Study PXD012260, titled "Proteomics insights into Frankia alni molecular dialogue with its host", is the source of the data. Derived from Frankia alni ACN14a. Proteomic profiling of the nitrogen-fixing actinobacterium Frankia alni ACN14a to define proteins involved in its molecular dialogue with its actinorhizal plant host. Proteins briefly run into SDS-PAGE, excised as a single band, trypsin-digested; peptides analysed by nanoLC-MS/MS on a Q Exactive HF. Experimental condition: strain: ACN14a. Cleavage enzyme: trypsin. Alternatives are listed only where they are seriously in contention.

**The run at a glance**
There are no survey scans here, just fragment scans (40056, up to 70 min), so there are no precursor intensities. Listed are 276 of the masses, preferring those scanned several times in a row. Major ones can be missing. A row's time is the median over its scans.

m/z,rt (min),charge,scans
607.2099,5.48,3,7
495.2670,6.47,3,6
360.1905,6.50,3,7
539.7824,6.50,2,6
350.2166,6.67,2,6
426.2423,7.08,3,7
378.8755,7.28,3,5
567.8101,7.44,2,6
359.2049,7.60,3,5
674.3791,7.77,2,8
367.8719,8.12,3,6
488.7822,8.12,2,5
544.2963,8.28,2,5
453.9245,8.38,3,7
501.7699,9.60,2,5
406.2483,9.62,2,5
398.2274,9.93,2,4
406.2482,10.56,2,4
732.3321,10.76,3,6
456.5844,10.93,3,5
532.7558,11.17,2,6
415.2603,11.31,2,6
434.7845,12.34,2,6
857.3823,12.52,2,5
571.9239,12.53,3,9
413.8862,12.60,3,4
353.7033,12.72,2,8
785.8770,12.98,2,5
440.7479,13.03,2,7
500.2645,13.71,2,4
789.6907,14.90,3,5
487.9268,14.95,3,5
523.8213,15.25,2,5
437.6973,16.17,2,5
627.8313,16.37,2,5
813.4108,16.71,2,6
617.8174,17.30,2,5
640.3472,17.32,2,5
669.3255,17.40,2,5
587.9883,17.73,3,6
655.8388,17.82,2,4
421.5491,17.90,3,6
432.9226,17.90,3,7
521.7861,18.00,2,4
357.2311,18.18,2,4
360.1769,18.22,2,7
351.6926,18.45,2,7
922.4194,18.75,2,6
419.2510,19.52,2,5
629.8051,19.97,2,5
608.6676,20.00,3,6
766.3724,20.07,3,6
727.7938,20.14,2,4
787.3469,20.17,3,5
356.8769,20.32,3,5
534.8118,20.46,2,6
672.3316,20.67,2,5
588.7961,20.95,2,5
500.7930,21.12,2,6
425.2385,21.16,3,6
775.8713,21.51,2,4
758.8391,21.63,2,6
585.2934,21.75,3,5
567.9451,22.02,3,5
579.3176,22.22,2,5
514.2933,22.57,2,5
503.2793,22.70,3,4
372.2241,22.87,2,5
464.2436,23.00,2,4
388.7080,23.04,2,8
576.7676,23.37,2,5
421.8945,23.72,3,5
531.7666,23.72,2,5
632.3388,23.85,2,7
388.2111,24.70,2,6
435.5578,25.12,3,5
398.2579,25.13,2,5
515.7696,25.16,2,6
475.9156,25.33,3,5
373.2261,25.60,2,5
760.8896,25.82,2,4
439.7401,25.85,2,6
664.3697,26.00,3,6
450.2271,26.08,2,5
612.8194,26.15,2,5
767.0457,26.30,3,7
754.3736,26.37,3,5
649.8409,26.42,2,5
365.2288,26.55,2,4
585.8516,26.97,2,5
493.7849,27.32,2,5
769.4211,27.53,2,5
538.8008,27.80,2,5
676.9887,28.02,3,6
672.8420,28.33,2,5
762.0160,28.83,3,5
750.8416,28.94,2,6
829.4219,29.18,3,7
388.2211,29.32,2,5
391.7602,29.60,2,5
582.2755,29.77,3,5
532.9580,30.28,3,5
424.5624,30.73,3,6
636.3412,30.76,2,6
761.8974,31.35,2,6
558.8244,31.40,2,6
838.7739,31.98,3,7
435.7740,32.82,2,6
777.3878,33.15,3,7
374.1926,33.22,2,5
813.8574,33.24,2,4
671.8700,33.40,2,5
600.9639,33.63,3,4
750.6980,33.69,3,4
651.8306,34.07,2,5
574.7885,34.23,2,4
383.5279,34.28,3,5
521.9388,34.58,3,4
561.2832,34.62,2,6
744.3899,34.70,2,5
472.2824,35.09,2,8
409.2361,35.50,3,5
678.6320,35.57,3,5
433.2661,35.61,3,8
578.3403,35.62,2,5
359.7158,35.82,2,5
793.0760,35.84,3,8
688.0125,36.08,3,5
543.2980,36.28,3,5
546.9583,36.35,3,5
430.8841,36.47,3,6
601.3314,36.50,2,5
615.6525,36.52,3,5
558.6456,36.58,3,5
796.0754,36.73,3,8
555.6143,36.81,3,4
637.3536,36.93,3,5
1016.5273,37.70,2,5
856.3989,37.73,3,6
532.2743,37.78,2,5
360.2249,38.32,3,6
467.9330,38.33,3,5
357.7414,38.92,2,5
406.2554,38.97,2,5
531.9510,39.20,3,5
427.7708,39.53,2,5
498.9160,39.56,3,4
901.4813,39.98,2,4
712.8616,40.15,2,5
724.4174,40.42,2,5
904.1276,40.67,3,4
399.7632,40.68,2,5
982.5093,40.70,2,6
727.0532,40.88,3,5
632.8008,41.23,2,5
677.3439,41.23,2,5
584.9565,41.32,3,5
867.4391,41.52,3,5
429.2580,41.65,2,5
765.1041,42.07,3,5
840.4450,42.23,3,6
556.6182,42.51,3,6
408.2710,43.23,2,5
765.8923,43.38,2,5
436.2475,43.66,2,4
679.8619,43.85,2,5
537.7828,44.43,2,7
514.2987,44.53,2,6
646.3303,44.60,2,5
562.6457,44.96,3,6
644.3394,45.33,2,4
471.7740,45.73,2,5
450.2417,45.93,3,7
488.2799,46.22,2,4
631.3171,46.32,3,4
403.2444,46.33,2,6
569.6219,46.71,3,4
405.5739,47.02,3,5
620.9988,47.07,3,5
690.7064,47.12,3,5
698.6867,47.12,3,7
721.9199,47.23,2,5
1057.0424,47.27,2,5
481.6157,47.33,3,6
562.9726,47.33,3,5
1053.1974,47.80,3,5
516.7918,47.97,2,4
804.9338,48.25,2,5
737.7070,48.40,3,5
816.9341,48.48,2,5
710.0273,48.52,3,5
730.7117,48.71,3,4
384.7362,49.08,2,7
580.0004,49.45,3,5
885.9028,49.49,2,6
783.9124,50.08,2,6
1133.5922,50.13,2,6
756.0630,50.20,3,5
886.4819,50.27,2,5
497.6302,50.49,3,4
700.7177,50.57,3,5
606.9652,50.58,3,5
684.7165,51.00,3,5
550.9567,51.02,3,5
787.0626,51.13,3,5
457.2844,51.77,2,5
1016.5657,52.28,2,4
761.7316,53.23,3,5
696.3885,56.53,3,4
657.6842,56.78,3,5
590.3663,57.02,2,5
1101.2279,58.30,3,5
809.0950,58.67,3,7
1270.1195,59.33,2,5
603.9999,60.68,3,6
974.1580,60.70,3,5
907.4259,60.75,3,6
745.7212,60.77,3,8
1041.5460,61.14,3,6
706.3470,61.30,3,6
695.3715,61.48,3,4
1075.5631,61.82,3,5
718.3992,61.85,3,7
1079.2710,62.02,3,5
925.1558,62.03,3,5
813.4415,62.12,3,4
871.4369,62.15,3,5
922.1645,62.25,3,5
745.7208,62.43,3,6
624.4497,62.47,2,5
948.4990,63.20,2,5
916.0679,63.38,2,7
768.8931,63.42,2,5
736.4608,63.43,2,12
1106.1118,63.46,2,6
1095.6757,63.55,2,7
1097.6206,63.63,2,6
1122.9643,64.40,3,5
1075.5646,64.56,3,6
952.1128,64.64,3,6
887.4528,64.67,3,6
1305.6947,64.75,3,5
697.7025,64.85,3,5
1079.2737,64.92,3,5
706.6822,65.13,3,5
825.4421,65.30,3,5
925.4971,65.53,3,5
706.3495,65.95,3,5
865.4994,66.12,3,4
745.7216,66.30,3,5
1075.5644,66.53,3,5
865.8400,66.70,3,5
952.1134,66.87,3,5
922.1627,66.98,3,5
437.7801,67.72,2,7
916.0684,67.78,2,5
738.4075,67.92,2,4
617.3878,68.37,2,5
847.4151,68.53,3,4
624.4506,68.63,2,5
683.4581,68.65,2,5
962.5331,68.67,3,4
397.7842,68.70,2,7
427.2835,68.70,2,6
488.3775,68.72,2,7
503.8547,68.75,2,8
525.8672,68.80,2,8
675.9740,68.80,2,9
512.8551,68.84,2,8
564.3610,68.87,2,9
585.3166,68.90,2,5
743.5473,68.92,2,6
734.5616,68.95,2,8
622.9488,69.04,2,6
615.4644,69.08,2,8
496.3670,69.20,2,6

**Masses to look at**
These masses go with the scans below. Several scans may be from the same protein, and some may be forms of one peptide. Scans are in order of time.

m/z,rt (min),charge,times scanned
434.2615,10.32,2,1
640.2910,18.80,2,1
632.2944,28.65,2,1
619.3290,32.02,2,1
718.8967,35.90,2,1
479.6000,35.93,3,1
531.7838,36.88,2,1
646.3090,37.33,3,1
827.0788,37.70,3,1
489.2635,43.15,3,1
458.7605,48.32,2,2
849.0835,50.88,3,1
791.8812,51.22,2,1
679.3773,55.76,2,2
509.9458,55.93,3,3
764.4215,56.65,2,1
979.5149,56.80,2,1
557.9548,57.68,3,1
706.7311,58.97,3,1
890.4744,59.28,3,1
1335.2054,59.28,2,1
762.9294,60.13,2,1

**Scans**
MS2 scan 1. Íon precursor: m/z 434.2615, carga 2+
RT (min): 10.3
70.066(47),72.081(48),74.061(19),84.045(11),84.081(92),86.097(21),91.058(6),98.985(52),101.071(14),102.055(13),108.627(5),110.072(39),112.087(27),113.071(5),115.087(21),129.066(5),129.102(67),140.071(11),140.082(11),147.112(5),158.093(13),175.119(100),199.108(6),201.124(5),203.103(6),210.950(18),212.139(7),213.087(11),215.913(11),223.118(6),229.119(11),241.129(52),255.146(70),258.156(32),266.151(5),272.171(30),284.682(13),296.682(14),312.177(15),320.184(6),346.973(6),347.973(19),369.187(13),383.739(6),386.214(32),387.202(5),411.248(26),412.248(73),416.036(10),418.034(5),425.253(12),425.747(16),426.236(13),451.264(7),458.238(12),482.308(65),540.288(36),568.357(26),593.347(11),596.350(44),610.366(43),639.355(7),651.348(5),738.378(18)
Ions assigned: 175.12 y1, 272.17 y2, 482.31 y4, 610.37 y5, 383.74 y6^2+, 258.16 b2, 386.21 b3, 596.35 b5, 158.09 y1-17, 255.15 y2-17, 241.13 b2-17, 369.19 b3-17, 74.06 a1, 568.36 a5, 425.25 prec-18^2+, 425.75 prec-17^2+, 70.07 immonium P, 84.05 immonium Q-17, 86.10 immonium L/I, 101.07 immonium Q, 112.09 immonium R-17
Interpretation: TRQPLPR, 0.99

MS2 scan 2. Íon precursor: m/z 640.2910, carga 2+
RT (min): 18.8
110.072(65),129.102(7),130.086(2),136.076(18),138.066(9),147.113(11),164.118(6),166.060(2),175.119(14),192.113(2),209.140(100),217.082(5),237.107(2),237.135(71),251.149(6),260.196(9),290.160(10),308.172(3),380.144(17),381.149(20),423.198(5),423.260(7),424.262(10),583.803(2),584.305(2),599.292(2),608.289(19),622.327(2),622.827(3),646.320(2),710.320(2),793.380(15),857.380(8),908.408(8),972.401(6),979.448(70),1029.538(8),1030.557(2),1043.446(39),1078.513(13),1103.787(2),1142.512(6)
Ions assigned: 175.12 y1, 710.32 y6, 857.38 y7, 972.40 y8, 1043.45 y9, 1142.51 y10, 237.14 b2, 308.17 b3, 423.20 b4, 793.38 y7-64, 908.41 y8-64, 979.45 y9-64, 1078.51 y10-64, 290.16 b3-18, 209.14 a2, 608.29 prec-64^2+, 110.07 immonium H
Interpretation: HVADFSAM[Oxidation]TER, 0.99

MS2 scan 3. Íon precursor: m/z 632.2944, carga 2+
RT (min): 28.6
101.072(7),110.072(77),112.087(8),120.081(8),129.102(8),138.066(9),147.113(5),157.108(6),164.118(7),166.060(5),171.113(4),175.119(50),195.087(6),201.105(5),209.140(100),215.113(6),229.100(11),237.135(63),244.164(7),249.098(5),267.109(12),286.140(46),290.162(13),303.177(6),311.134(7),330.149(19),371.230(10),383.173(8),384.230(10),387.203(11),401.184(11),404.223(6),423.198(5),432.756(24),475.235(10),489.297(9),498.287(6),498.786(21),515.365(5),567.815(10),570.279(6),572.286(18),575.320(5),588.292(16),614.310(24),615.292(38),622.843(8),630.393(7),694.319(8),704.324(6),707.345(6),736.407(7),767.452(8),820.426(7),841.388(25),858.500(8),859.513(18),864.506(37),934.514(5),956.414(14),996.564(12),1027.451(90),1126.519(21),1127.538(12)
Against scan 2, the neutral mass is about 15.99 Da lighter. Shared peaks include scan 2's b2, b4 and y1. Moved by the same mass: scan 2's y6 to 694.32, y7 to 841.39, y8 to 956.41, y9 to 1027.45, y10 to 1126.52.
Ions assigned: 175.12 y1, 694.32 y6, 841.39 y7, 956.41 y8, 1027.45 y9, 1126.52 y10, 237.14 b2, 423.20 b4, 157.11 y1-18, 387.20 y3-18, 290.16 b3-18, 209.14 a2, 171.11 VA internal, 286.14 VAD internal, 110.07 immonium H, 112.09 immonium R-17, 120.08 immonium F
Interpretation: HVADFSAMTER, 0.99

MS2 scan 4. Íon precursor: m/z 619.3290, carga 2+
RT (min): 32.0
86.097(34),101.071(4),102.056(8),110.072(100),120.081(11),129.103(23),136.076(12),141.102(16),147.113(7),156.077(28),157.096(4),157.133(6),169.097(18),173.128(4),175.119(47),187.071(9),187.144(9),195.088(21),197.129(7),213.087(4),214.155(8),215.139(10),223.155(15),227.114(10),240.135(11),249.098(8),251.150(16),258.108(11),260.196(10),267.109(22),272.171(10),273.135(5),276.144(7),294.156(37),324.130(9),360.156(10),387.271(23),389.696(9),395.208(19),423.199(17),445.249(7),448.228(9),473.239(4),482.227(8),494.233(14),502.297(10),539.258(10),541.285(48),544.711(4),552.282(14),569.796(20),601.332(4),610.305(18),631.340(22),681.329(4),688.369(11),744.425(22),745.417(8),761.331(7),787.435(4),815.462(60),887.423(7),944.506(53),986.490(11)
Ions assigned: 175.12 y1, 387.27 y3, 502.30 y4, 631.34 y5, 744.43 y6, 815.46 y7, 944.51 y8, 541.29 y9^2+, 569.80 y10^2+, 157.10 b2, 294.16 b3, 423.20 b4, 494.23 b5, 276.14 b3-18, 129.10 a2, 195.09 GH internal, 249.10 HE-18 internal, 267.11 HE internal, 324.13 GHE internal, 86.10 immonium L/I, 102.06 immonium E, 110.07 immonium H
Interpretation: VGHEAIEDIVR, 0.99

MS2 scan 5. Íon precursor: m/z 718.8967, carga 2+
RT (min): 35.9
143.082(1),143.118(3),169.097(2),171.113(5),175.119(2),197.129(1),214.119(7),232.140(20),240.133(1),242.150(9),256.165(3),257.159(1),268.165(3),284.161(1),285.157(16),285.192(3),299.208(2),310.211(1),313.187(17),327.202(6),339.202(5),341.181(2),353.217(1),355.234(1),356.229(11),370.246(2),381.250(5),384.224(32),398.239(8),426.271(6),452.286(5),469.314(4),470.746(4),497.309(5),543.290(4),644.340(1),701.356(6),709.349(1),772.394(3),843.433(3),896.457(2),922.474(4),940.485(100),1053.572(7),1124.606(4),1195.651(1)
Ions assigned: 175.12 y1, 232.14 y2, 543.29 y5, 644.34 y6, 701.36 y7, 772.39 y8, 843.43 y9, 940.49 y10, 470.75 y10^2+, 1053.57 y11, 1124.61 y12, 1195.65 y13, 171.11 b2, 242.15 b3, 313.19 b4, 384.22 b5, 497.31 b6, 922.47 y10-18, 143.12 a2, 285.19 a4, 356.23 a5, 469.31 a6, 143.08 AA internal, 169.10 PA internal, 197.13 PV internal, 214.12 AAA internal, 240.13 PAA internal, 256.17 AAI internal, 327.20 AAAI internal, 353.22 AAIP internal
Interpretation: AVAAAIPAAGTPVDGR, 0.99

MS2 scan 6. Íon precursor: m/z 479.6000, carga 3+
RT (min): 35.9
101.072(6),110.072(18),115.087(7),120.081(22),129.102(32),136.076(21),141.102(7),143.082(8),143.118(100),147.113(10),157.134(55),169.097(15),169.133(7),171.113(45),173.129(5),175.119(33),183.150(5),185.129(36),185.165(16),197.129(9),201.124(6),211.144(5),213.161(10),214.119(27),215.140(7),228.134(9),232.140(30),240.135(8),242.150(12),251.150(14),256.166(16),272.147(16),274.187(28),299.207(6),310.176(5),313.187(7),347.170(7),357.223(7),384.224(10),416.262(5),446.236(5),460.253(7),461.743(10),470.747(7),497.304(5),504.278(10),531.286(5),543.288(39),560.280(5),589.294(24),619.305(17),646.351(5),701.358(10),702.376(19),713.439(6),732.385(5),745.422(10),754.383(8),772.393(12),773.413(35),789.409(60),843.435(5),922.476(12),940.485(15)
The same neutral mass as scan 5, in a different charge state and at about the same time. Recurring here: scan 5's y1, y2, y5, y7, y8, y9, y10 and y10^2+.
Ions assigned: 175.12 y1, 232.14 y2, 347.17 y3, 446.24 y4, 543.29 y5, 272.15 y5^2+, 701.36 y7, 772.39 y8, 843.44 y9, 940.49 y10, 470.75 y10^2+, 171.11 b2, 242.15 b3, 313.19 b4, 384.22 b5, 497.30 b6, 754.38 y8-18, 922.48 y10-18, 461.74 y10-18^2+, 143.12 a2, 214.12 AAA internal, 240.14 PAA internal
Interpretation: AVAAAIPAAGTPVDGR, 0.99
Looks chimeric with: ALAIEADVR, charge 2, m/z 479.27; its peaks: 185.13 b2, 256.17 b3, 274.19 y2, 460.25 y4, 589.29 y5, 702.38 y6, 773.41 y7

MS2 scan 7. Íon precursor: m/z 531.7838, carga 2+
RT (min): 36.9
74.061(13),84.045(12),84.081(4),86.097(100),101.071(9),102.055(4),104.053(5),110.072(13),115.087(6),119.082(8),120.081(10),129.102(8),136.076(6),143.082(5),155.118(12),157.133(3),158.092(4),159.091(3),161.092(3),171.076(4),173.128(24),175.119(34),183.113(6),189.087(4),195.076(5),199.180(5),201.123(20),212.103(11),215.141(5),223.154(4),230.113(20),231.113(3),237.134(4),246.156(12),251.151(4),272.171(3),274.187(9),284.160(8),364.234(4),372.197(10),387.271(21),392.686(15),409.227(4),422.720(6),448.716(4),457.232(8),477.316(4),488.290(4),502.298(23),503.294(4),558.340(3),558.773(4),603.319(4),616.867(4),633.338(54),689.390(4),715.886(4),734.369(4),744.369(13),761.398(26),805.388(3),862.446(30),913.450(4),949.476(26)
Ions assigned: 175.12 y1, 274.19 y2, 387.27 y3, 502.30 y4, 633.34 y5, 761.40 y6, 862.45 y7, 949.48 y8, 201.12 b2, 158.09 y1-17, 744.37 y6-17, 372.20 y6-18^2+, 422.72 y7-18^2+, 183.11 b2-18, 284.16 b3-18, 173.13 a2, 161.09 ST-28 internal, 171.08 ST-18 internal, 189.09 ST internal, 212.10 TQ-18 internal, 230.11 TQ internal, 74.06 immonium T, 84.05 immonium Q-17, 86.10 immonium L/I, 101.07 immonium Q, 104.05 immonium M
Interpretation: LSTQMDLVR, 0.99
Looks chimeric with: HLIIPDVAMDGQKR, charge 3, m/z 531.62; its peaks: 251.15 b2, 364.23 b3, 477.32 b4, 488.29 y4, 603.32 y5

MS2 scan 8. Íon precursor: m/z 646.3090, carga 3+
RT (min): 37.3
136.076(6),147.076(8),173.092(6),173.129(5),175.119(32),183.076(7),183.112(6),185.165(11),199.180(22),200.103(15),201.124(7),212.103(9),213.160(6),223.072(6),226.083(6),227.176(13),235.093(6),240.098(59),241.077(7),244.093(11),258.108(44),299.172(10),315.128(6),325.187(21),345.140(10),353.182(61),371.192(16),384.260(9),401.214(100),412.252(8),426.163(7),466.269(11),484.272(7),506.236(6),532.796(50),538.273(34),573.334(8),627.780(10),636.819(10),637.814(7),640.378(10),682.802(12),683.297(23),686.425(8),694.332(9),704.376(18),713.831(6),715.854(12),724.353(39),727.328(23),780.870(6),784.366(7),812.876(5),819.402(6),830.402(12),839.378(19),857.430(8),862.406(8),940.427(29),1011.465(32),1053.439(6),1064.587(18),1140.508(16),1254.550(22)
Ions assigned: 175.12 y1, 401.21 y3, 538.27 y4, 724.35 y5, 839.38 y6, 940.43 y7, 1011.47 y8, 506.24 y8^2+, 1140.51 y9, 1254.55 y10, 627.78 y10^2+, 727.33 y12^2+, 258.11 b2, 371.19 b3, 484.27 b4, 682.80 y11-18^2+, 683.30 y11-17^2+, 240.10 b2-18, 353.18 b3-18, 466.27 b4-18, 173.09 AT internal, 199.18 LL-28 internal, 200.10 AQ internal, 226.08 NE-18 internal, 227.18 LL internal, 244.09 NE internal, 315.13 NEA internal
Interpretation: EQLLAQNEATDWHPER, 0.99

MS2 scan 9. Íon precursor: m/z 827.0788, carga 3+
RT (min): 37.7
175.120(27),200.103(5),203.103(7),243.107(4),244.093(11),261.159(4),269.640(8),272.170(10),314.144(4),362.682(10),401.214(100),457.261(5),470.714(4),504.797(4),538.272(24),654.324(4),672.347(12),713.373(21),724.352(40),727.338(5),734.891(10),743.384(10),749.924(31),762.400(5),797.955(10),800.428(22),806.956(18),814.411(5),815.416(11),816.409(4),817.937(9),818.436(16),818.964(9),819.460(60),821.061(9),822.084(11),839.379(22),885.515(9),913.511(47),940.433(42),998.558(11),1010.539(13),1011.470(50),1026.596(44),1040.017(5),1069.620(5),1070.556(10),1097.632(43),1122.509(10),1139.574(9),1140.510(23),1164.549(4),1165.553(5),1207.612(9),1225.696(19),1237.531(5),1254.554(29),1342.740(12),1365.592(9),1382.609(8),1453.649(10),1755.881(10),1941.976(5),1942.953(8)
Relative to scan 8, the neutral mass is about 542.31 Da heavier. Recurring here: scan 8's y4, y5, y6, y7, y8, y9, y10 and y12^2+. Shifted by that mass: that scan's b2 to 800.43 (b7 here), b3 to 913.51 (b8 here), b4 to 1026.60 (b9 here).
Ions assigned: 175.12 y1, 401.21 y3, 538.27 y4, 269.64 y4^2+, 724.35 y5, 362.68 y5^2+, 839.38 y6, 940.43 y7, 470.71 y7^2+, 1011.47 y8, 1140.51 y9, 1254.55 y10, 1382.61 y11, 1453.65 y12, 727.34 y12^2+, 203.10 b2, 272.17 b5^2+, 800.43 b7, 913.51 b8, 457.26 b8^2+, 1026.60 b9, 1097.63 b10, 1225.70 b11, 734.89 b13^2+, 1755.88 b16, 1941.98 b17, 1040.02 b18^2+, 1122.51 y9-18, 1237.53 y10-17, 1365.59 y11-17, 504.80 b9-18^2+, 885.52 a8, 200.10 AQ internal, 243.11 QN internal, 244.09 NE internal, 314.14 AQN internal
Interpretation: TTAIREQLLAQNEATDWHPER, 0.99

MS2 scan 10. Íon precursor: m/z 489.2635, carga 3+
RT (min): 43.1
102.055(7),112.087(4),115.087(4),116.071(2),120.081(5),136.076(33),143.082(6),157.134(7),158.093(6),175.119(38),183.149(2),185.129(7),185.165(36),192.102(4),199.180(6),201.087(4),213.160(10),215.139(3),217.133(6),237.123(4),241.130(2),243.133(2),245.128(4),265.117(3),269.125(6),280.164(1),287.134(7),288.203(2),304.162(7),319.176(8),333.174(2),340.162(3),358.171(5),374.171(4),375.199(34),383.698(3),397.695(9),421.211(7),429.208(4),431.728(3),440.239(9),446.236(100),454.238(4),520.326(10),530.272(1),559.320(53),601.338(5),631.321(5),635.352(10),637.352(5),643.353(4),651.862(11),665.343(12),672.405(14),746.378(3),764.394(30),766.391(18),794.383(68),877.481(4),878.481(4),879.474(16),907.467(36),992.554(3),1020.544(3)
Ions assigned: 175.12 y1, 304.16 y2, 375.20 y3, 446.24 y4, 559.32 y5, 280.16 y5^2+, 672.41 y6, 601.34 y10^2+, 651.86 y11^2+, 265.12 b2, 665.34 b5, 333.17 b5^2+, 794.38 b6, 397.70 b6^2+, 907.47 b7, 454.24 b7^2+, 1020.54 b8, 158.09 y1-17, 287.13 y2-17, 358.17 y3-17, 429.21 y4-17, 643.35 y11-17^2+, 237.12 a2, 766.39 a6, 879.47 a7, 992.55 a8, 115.09 AA-28 internal, 143.08 AA internal, 157.13 LA-28 internal, 185.13 LA internal, 201.09 AE internal, 215.14 EL-28 internal, 217.13 PF-28 internal, 243.13 EL internal, 245.13 PF internal, 374.17 PFE internal, 530.27 RPFE internal, 102.06 immonium E, 112.09 immonium R-17, 120.08 immonium F, 136.08 immonium Y
Interpretation: YTRPFELLAAER, 0.99
Looks chimeric with: VIEDVFVR, charge 2, m/z 488.78; its peaks: 213.16 b2, 520.33 y4, 635.35 y5, 764.39 y6, 877.48 y7

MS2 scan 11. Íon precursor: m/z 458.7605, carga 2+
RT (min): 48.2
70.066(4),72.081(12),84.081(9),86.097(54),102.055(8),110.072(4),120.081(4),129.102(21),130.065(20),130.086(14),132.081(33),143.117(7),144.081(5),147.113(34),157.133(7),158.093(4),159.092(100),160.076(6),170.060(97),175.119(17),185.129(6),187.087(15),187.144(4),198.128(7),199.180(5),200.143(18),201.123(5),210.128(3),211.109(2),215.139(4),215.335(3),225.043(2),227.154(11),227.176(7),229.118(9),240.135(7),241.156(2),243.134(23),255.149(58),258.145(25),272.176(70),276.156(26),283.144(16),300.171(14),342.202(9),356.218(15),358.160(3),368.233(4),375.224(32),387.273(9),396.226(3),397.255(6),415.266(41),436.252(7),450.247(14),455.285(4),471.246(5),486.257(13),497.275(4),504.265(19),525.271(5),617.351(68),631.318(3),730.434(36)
Ions assigned: 147.11 y1, 276.16 y2, 375.22 y3, 504.27 y4, 617.35 y5, 730.43 y6, 300.17 b2, 129.10 y1-18, 130.09 y1-17, 258.15 y2-18, 486.26 y4-18, 272.18 a2, 450.25 prec-17^2+, 199.18 LL-28 internal, 201.12 EV-28 internal, 211.11 EV-18 internal, 215.14 LE-28 internal, 227.18 LL internal, 229.12 EV internal, 243.13 LE internal, 342.20 LEV internal, 356.22 LLE internal, 358.16 EVE internal, 455.29 LLEV internal, 471.25 LEVE internal, 72.08 immonium V, 84.08 immonium K-17, 86.10 immonium L/I, 102.06 immonium E, 159.09 immonium W
Interpretation: WLLEVEK, 0.99

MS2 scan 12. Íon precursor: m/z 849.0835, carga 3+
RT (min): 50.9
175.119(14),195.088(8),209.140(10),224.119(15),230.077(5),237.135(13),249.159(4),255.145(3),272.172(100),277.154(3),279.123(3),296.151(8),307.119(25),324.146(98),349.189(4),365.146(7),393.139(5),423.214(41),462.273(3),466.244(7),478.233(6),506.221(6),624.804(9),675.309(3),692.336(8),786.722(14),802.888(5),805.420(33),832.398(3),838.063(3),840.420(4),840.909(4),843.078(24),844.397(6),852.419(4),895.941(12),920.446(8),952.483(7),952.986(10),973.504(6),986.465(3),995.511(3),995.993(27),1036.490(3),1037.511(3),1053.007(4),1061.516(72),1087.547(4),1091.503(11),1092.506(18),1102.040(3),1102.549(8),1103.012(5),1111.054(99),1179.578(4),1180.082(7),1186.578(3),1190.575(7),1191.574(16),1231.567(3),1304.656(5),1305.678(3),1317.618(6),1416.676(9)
Ions assigned: 175.12 y1, 466.24 y3, 692.34 y5, 805.42 y6, 920.45 y7, 1191.57 y9, 624.80 y10^2+, 802.89 y13^2+, 852.42 y14^2+, 895.94 y15^2+, 952.48 y16^2+, 995.99 y17^2+, 1061.52 y18^2+, 1111.05 y19^2+, 1179.58 y20^2+, 786.72 y20^3+, 324.15 b2, 423.21 b3, 675.31 y5-17, 1231.57 y10-17, 1053.01 y18-17^2+, 1102.04 y19-18^2+, 296.15 a2, 843.08 prec-17^3+, 209.14 HV-28 internal, 237.14 HV internal, 952.99 y16^2+ isotope, 1102.55 y19-18^2+ isotope, 1180.08 y20^2+ isotope
Interpretation: WHVMSLSVLNEGRDDLPEQYR as its M+1 isotope, 0.99

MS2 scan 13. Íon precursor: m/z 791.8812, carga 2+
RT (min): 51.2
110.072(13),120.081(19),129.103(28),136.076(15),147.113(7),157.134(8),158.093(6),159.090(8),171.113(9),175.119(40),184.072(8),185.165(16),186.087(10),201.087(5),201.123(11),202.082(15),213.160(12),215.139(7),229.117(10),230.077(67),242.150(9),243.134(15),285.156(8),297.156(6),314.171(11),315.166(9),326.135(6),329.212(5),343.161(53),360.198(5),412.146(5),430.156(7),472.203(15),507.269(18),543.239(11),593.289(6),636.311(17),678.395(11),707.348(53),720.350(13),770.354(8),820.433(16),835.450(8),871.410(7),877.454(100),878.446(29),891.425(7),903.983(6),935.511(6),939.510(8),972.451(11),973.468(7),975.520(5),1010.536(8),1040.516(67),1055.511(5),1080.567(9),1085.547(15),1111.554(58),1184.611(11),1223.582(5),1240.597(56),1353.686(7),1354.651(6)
Ions assigned: 175.12 y1, 360.20 y3, 507.27 y4, 636.31 y5, 707.35 y6, 820.43 y7, 877.45 y8, 1040.52 y9, 1111.55 y10, 1240.60 y11, 1353.69 y12, 230.08 b2, 343.16 b3, 472.20 b4, 543.24 b5, 158.09 y1-17, 326.14 b3-17, 202.08 a2, 315.17 a3, 171.11 GI internal, 186.09 NA internal, 201.09 EA internal, 201.12 DI-28 internal, 215.14 IE-28 internal, 229.12 DI internal, 243.13 IE internal, 314.17 IEA internal, 120.08 immonium F, 136.08 immonium Y
Interpretation: NDIEAYGIAEFNAR, 0.99
Looks chimeric with: AIGGVVLTTGGYGFNR, charge 2, m/z 791.43; its peaks: 242.15 b3, 770.35 y7, 871.41 y8, 972.45 y9, 1184.61 y11

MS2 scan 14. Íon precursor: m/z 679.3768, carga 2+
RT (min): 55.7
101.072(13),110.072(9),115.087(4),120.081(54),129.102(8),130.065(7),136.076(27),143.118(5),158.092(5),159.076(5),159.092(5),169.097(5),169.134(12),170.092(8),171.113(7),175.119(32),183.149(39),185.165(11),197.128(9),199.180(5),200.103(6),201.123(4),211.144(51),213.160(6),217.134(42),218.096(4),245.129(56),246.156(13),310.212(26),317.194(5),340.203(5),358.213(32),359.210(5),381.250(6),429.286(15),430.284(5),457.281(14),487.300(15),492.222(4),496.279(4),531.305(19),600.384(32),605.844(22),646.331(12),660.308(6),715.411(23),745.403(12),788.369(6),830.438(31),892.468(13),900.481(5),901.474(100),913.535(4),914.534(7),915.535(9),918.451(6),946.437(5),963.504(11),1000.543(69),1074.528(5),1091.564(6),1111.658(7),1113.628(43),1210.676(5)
Ions assigned: 175.12 y1, 246.16 y2, 317.19 y3, 487.30 y5, 600.38 y6, 715.41 y7, 830.44 y8, 901.47 y9, 1000.54 y10, 1113.63 y11, 1210.68 y12, 605.84 y12^2+, 245.13 b2, 358.21 b3, 457.28 b4, 158.09 y1-17, 340.20 b3-18, 217.13 a2, 429.29 a4, 143.12 VA-28 internal, 171.11 VA internal, 183.15 PL-28 internal, 185.17 LV-28 internal, 211.14 PL internal, 213.16 LV internal, 310.21 PLV internal, 381.25 PLVA internal, 496.28 PLVAD internal, 120.08 immonium F
Interpretation: FPLVADDLGLAAR, 0.99

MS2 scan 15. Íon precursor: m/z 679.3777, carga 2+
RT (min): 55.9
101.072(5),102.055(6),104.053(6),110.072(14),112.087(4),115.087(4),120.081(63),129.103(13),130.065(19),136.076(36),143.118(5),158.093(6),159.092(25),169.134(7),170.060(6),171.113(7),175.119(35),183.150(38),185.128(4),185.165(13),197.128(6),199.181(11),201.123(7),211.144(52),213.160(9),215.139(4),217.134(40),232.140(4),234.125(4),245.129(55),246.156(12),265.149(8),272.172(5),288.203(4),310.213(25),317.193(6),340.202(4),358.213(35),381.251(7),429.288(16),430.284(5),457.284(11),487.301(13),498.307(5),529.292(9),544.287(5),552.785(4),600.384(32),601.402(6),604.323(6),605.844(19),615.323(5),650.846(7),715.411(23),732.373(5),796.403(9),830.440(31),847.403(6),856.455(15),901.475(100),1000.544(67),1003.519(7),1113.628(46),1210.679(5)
The same precursor as scan 14 and at about the same time. Recurring here: scan 14's y6, y7, y8, y9, y10, y11, y12 and y12^2+.
Ions assigned: 175.12 y1, 246.16 y2, 317.19 y3, 487.30 y5, 600.38 y6, 715.41 y7, 830.44 y8, 901.48 y9, 1000.54 y10, 1113.63 y11, 1210.68 y12, 605.84 y12^2+, 245.13 b2, 358.21 b3, 457.28 b4, 158.09 y1-17, 340.20 b3-18, 217.13 a2, 429.29 a4, 143.12 VA-28 internal, 171.11 VA internal, 183.15 PL-28 internal, 185.13 LA internal, 185.17 LV-28 internal, 211.14 PL internal, 213.16 LV internal, 310.21 PLV internal, 381.25 PLVA internal, 112.09 immonium R-17, 120.08 immonium F
Interpretation: FPLVADDLGLAAR, 0.99

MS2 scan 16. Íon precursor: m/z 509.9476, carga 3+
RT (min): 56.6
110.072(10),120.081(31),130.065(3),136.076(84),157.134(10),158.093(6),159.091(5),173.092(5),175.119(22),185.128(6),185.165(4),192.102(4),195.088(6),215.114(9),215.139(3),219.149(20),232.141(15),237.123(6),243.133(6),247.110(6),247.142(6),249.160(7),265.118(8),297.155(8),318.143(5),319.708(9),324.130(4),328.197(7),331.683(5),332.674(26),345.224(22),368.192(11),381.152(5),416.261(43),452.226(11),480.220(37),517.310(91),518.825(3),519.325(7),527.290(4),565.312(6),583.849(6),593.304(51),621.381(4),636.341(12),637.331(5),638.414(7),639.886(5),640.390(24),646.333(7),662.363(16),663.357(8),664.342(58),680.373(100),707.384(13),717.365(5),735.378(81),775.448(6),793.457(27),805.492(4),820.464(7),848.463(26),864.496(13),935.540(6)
Ions assigned: 175.12 y1, 232.14 y2, 345.22 y3, 416.26 y4, 517.31 y5, 680.37 y6, 793.46 y7, 864.50 y8, 935.54 y9, 195.09 b2, 324.13 b3, 381.15 b4, 480.22 b5, 593.30 b6, 297.16 b6^2+, 664.34 b7, 332.67 b7^2+, 735.38 b8, 368.19 b8^2+, 848.46 b9, 158.09 y1-17, 215.11 y2-17, 328.20 y3-17, 662.36 y6-18, 331.68 y6-18^2+, 775.45 y7-18, 646.33 b7-18, 717.37 b8-18, 452.23 a5, 565.31 a6, 707.38 a8, 820.46 a9, 157.13 LA-28 internal, 173.09 TA internal, 185.13 LA internal, 237.12 YT-28 internal, 247.11 YT-18 internal, 265.12 YT internal, 110.07 immonium H, 136.08 immonium Y
Interpretation: HGEGVLAALYTALGR, 0.99

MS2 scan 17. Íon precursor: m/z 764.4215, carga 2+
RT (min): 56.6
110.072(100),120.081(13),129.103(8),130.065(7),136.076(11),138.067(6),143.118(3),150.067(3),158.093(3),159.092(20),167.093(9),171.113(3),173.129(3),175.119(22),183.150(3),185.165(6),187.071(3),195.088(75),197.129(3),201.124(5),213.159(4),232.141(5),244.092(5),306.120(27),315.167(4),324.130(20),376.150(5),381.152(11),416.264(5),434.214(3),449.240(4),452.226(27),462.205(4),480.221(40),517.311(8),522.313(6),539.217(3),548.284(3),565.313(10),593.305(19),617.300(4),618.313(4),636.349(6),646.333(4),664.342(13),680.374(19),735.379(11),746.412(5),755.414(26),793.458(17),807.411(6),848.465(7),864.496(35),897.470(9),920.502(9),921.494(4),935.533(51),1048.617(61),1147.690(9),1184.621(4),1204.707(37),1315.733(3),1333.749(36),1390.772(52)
Same neutral mass as scan 16, in a different charge state and at about the same time. The peaks in common include that scan's y1, y2, y4, y5, y6, y7, y8 and y9.
Ions assigned: 175.12 y1, 232.14 y2, 416.26 y4, 517.31 y5, 680.37 y6, 793.46 y7, 864.50 y8, 935.53 y9, 1048.62 y10, 1147.69 y11, 1204.71 y12, 1333.75 y13, 1390.77 y14, 195.09 b2, 324.13 b3, 381.15 b4, 480.22 b5, 593.31 b6, 664.34 b7, 735.38 b8, 848.47 b9, 158.09 y1-17, 1315.73 y13-18, 306.12 b3-18, 646.33 b7-18, 167.09 a2, 452.23 a5, 565.31 a6, 636.35 a7, 755.41 prec-18^2+, 143.12 LG-28 internal, 171.11 LG internal, 185.17 VL-28 internal, 187.07 GE internal, 213.16 VL internal, 244.09 GEG internal, 449.24 ALYT internal, 110.07 immonium H, 136.08 immonium Y
Interpretation: HGEGVLAALYTALGR, 0.99

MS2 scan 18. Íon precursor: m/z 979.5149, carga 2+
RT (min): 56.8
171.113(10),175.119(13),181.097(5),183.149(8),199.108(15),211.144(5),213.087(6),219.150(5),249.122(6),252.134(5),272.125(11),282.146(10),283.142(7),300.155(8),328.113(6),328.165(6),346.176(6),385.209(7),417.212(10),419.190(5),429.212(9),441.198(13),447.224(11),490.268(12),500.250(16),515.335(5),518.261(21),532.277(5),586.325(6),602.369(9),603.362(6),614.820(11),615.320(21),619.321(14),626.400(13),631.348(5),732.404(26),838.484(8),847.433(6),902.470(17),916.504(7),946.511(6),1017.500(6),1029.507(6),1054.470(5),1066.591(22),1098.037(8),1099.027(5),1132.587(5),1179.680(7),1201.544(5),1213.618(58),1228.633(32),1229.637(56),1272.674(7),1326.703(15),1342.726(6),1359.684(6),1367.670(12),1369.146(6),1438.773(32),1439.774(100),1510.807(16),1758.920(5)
Ions assigned: 175.12 y1, 619.32 y5, 732.40 y6, 847.43 y7, 1228.63 y11, 614.82 y11^2+, 1438.77 y13, 199.11 b2, 300.16 b3, 447.22 b4, 518.26 b5, 615.32 b6, 181.10 b2-18, 282.15 b3-18, 429.21 b4-18, 500.25 b5-18, 171.11 a2, 490.27 a5, 283.14 PGQ internal, 328.17 PTF-18 internal, 346.18 PTF internal, 417.21 PTFA internal, 1229.64 y11 isotope, 1439.77 y13 isotope
Interpretation: TPTFAPLPGQVDLPAFER as its M+2 isotope, 0.80; alternatively TPTFAPLPGQ[Deamidated]VDLPAFER as its M+1 isotope, 0.20
A deamidated peptide is hard to tell from a heavier isotope of the unmodified one.

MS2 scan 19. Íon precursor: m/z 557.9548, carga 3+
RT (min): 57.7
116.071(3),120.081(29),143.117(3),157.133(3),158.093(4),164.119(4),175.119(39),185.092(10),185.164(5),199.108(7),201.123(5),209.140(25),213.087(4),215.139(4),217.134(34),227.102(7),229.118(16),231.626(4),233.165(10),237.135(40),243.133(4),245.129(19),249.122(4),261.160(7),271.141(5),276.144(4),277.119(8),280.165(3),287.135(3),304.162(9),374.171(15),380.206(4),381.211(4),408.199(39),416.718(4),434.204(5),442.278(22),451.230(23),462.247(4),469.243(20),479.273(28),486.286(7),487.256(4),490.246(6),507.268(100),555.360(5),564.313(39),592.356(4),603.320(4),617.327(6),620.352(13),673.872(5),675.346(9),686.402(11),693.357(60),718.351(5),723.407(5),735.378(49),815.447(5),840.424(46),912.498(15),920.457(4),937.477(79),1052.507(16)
Ions assigned: 175.12 y1, 304.16 y2, 451.23 y3, 564.31 y4, 693.36 y5, 840.42 y6, 937.48 y7, 469.24 y7^2+, 1052.51 y8, 237.14 b2, 408.20 b4, 507.27 b5, 620.35 b6, 735.38 b7, 416.72 b8^2+, 158.09 y1-17, 287.14 y2-17, 434.20 y3-17, 675.35 y5-18, 920.46 y7-17, 276.14 b3-18, 603.32 b6-17, 209.14 a2, 380.21 a4, 479.27 a5, 592.36 a6, 185.09 DP-28 internal, 201.12 LD-28 internal, 213.09 DP internal, 215.14 EL-28 internal, 217.13 PF-28 internal, 229.12 LD internal, 233.17 LF-28 internal, 243.13 EL internal, 245.13 PF internal, 249.12 FE-28 internal, 261.16 LF internal, 271.14 VGN internal, 277.12 FE internal, 374.17 PFE internal, 487.26 PFEL internal, 120.08 immonium F
Interpretation: HVGNVLDPFELFER, 0.99

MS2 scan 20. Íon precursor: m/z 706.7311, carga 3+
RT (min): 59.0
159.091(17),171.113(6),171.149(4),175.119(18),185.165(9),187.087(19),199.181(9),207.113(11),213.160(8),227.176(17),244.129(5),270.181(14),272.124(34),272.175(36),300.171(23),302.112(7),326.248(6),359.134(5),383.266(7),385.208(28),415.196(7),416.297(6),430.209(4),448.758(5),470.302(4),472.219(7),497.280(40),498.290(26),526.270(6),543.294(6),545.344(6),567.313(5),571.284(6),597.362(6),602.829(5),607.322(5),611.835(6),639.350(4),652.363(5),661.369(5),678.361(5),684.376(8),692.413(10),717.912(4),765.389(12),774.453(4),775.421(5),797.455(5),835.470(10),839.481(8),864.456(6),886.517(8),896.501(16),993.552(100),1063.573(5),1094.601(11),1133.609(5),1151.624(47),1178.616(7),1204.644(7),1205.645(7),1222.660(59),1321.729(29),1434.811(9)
Ions assigned: 175.12 y1, 416.30 y3, 545.34 y4, 692.41 y5, 839.48 y6, 896.50 y7, 448.76 y7^2+, 993.55 y8, 497.28 y8^2+, 1094.60 y9, 1151.62 y10, 611.84 y11^2+, 1321.73 y12, 661.37 y12^2+, 1434.81 y13, 717.91 y13^2+, 774.45 y14^2+, 300.17 b2, 415.20 b3, 472.22 b4, 571.28 b5, 684.38 b6, 797.46 b7, 1133.61 y10-18, 567.31 y10-18^2+, 1204.64 y11-18, 1205.65 y11-17, 602.83 y11-18^2+, 652.36 y12-18^2+, 272.18 a2, 543.29 a5, 171.11 VA internal, 185.17 VL-28 internal, 199.18 LL-28 internal, 213.16 VL internal, 227.18 LL internal, 270.18 GVL internal, 272.12 DGV internal, 302.11 WD internal, 359.13 WDG internal, 383.27 GVLL internal, 385.21 DGVL internal, 159.09 immonium W
Interpretation: LWDGVLLVAGTPGFFELKR, 0.99
Looks chimeric with: VVNAAGEAVLEQAVSAGDIFR, charge 3, m/z 706.04; its peaks: 607.32 y5, 678.36 y6, 765.39 y7, 864.46 y8

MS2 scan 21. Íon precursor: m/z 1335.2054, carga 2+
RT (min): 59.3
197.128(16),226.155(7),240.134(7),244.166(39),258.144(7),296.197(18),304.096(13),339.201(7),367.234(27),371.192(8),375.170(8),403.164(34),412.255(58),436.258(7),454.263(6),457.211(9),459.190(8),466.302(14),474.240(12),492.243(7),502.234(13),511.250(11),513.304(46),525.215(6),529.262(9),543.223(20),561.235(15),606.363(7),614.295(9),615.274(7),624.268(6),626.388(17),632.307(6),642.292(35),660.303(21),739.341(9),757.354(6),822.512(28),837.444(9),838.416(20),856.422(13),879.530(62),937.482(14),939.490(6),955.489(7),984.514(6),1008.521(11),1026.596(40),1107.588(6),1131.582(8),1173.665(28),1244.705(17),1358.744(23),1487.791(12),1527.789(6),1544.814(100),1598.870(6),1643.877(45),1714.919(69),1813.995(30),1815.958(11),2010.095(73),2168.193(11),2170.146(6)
Ions assigned: 244.17 y2, 412.26 y4, 513.30 y5, 626.39 y6, 822.51 y8, 879.53 y9, 1026.60 y10, 1173.67 y11, 1244.71 y12, 1358.74 y13, 1487.79 y14, 1544.81 y15, 1643.88 y16, 1714.92 y17, 1814.00 y18, 2010.10 y20, 2168.19 y22, 403.16 b4, 502.23 b5, 660.30 b7, 757.35 b8, 856.42 b9, 955.49 b10, 226.16 y2-18, 1527.79 y15-17, 642.29 b7-18, 739.34 b8-18, 838.42 b9-18, 937.48 b10-18, 1008.52 b11-18, 1107.59 b12-18, 375.17 a4, 474.24 a5, 632.31 a7, 197.13 PV internal, 240.13 VGT-18 internal, 258.14 VGT internal, 296.20 PVV internal, 304.10 GMD internal, 367.23 PVVA internal, 466.30 PVVAV internal
Interpretation: VGMDVGTPVVAVGENAFFGPVITPAPK, 0.99

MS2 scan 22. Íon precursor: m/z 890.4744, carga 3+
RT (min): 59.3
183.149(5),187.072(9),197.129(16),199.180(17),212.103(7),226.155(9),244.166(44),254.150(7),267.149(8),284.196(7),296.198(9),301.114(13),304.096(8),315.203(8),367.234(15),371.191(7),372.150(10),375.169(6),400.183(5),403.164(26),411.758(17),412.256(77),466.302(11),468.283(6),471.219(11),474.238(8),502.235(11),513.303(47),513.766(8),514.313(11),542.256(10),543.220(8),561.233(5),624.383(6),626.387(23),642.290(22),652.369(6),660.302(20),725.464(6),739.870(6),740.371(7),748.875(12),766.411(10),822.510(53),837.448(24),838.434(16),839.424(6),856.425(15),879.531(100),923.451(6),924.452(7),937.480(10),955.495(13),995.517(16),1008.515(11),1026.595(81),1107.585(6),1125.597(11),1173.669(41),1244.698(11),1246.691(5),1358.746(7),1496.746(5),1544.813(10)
The same neutral mass as scan 21, at another charge and at about the same time. Shared peaks include that scan's y6, y8, y9, y10, y11, y12, y13 and y15.
Ions assigned: 244.17 y2, 315.20 y3, 412.26 y4, 513.30 y5, 626.39 y6, 822.51 y8, 411.76 y8^2+, 879.53 y9, 1026.60 y10, 1173.67 y11, 1244.70 y12, 1358.75 y13, 1544.81 y15, 403.16 b4, 502.24 b5, 660.30 b7, 856.43 b9, 955.50 b10, 1125.60 b12, 1496.75 b16, 226.16 y2-18, 642.29 b7-18, 937.48 b10-18, 1008.52 b11-18, 1107.59 b12-18, 375.17 a4, 474.24 a5, 187.07 GE internal, 197.13 PV internal, 254.15 GPV internal, 296.20 PVV internal, 301.11 GEN internal, 304.10 GMD internal, 367.23 PVVA internal, 372.15 GENA internal, 400.18 VGEN internal, 466.30 PVVAV internal
Interpretation: VGMDVGTPVVAVGENAFFGPVITPAPK, 0.99

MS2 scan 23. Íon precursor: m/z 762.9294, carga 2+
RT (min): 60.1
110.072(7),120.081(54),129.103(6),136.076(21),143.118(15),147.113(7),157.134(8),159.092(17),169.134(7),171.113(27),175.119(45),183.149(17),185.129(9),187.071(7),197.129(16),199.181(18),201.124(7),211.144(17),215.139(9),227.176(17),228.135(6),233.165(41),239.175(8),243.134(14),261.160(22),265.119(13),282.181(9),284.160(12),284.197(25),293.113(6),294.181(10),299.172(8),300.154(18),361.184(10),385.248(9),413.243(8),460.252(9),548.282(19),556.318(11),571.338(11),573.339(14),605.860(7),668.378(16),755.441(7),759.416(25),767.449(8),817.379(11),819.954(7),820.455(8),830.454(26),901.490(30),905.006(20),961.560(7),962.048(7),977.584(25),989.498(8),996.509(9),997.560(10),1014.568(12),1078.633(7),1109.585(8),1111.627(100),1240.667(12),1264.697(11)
Ions assigned: 147.11 y1, 294.18 y2, 668.38 y6, 767.45 y7, 977.58 y9, 1078.63 y10, 1264.70 y12, 261.16 b2, 129.10 y1-18, 233.17 a2, 228.14 GGL internal, 300.15 LAD internal, 120.08 immonium F
Interpretation: FLADTPLVGGLFFK, 0.95
Looks chimeric with: LGIEPLAAWLVADR, charge 2, m/z 762.43; its peaks: 171.11 b2, 175.12 y1, 284.20 b3, 361.18 y3, 413.24 b4, 460.25 y4, 573.34 y5, 759.42 y6, 830.45 y7, 901.49 y8, 1014.57 y9, 1111.63 y10, 1240.67 y11

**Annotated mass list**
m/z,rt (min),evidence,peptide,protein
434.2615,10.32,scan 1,TRQPLPR,ileS
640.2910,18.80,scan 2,HVADFSAM[Oxidation]TER,ileS
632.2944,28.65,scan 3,HVADFSAMTER,ileS
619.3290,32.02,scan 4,VGHEAIEDIVR,ileS
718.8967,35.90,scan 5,AVAAAIPAAGTPVDGR,ileS
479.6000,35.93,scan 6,AVAAAIPAAGTPVDGR,ileS
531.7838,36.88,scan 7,LSTQMDLVR,ileS
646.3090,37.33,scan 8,EQLLAQNEATDWHPER,ileS
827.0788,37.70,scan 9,TTAIREQLLAQNEATDWHPER,ileS
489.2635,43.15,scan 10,YTRPFELLAAER,ileS
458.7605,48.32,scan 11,WLLEVEK,DSBA-like thioredoxin domain-containing protein (Q0RPM0)
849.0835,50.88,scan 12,WHVMSLSVLNEGRDDLPEQYR as its M+1 isotope,DSBA-like thioredoxin domain-containing protein (Q0RPM0)
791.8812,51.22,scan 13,NDIEAYGIAEFNAR,ileS
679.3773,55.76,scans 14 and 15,FPLVADDLGLAAR,ileS
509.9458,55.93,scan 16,HGEGVLAALYTALGR,DSBA-like thioredoxin domain-containing protein (Q0RPM0)
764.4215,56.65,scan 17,HGEGVLAALYTALGR,DSBA-like thioredoxin domain-containing protein (Q0RPM0)
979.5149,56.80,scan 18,TPTFAPLPGQVDLPAFER as its M+2 isotope (uncertain),ileS
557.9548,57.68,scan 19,HVGNVLDPFELFER,ileS
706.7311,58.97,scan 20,LWDGVLLVAGTPGFFELKR,DSBA-like thioredoxin domain-containing protein (Q0RPM0)
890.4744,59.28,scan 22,VGMDVGTPVVAVGENAFFGPVITPAPK,DSBA-like thioredoxin domain-containing protein (Q0RPM0)
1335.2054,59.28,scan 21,VGMDVGTPVVAVGENAFFGPVITPAPK,DSBA-like thioredoxin domain-containing protein (Q0RPM0)
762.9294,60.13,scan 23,FLADTPLVGGLFFK,ileS

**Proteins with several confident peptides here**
- Scans 1, 2, 3, 4, 5, 6, 7, 8, 9, 10, 13, 14, 15, 18, 19 and 23: 13 peptides of Isoleucine--tRNA ligase (ileS, Q0RNN0). These scans cover residues 28-45, 135-148, 156-166, 239-251, 321-332, 389-402, 450-470, 638-651, 673-683, 838-846, 863-869 and 926-941 of its 1078 residues.
- Scans 11, 12, 16, 17, 20, 21 and 22: 5 peptides of DSBA-like thioredoxin domain-containing protein (FRAAL1861, Q0RPM0). These scans cover residues 44-50, 58-78, 98-112, 163-189 and 196-214 of its 223 residues.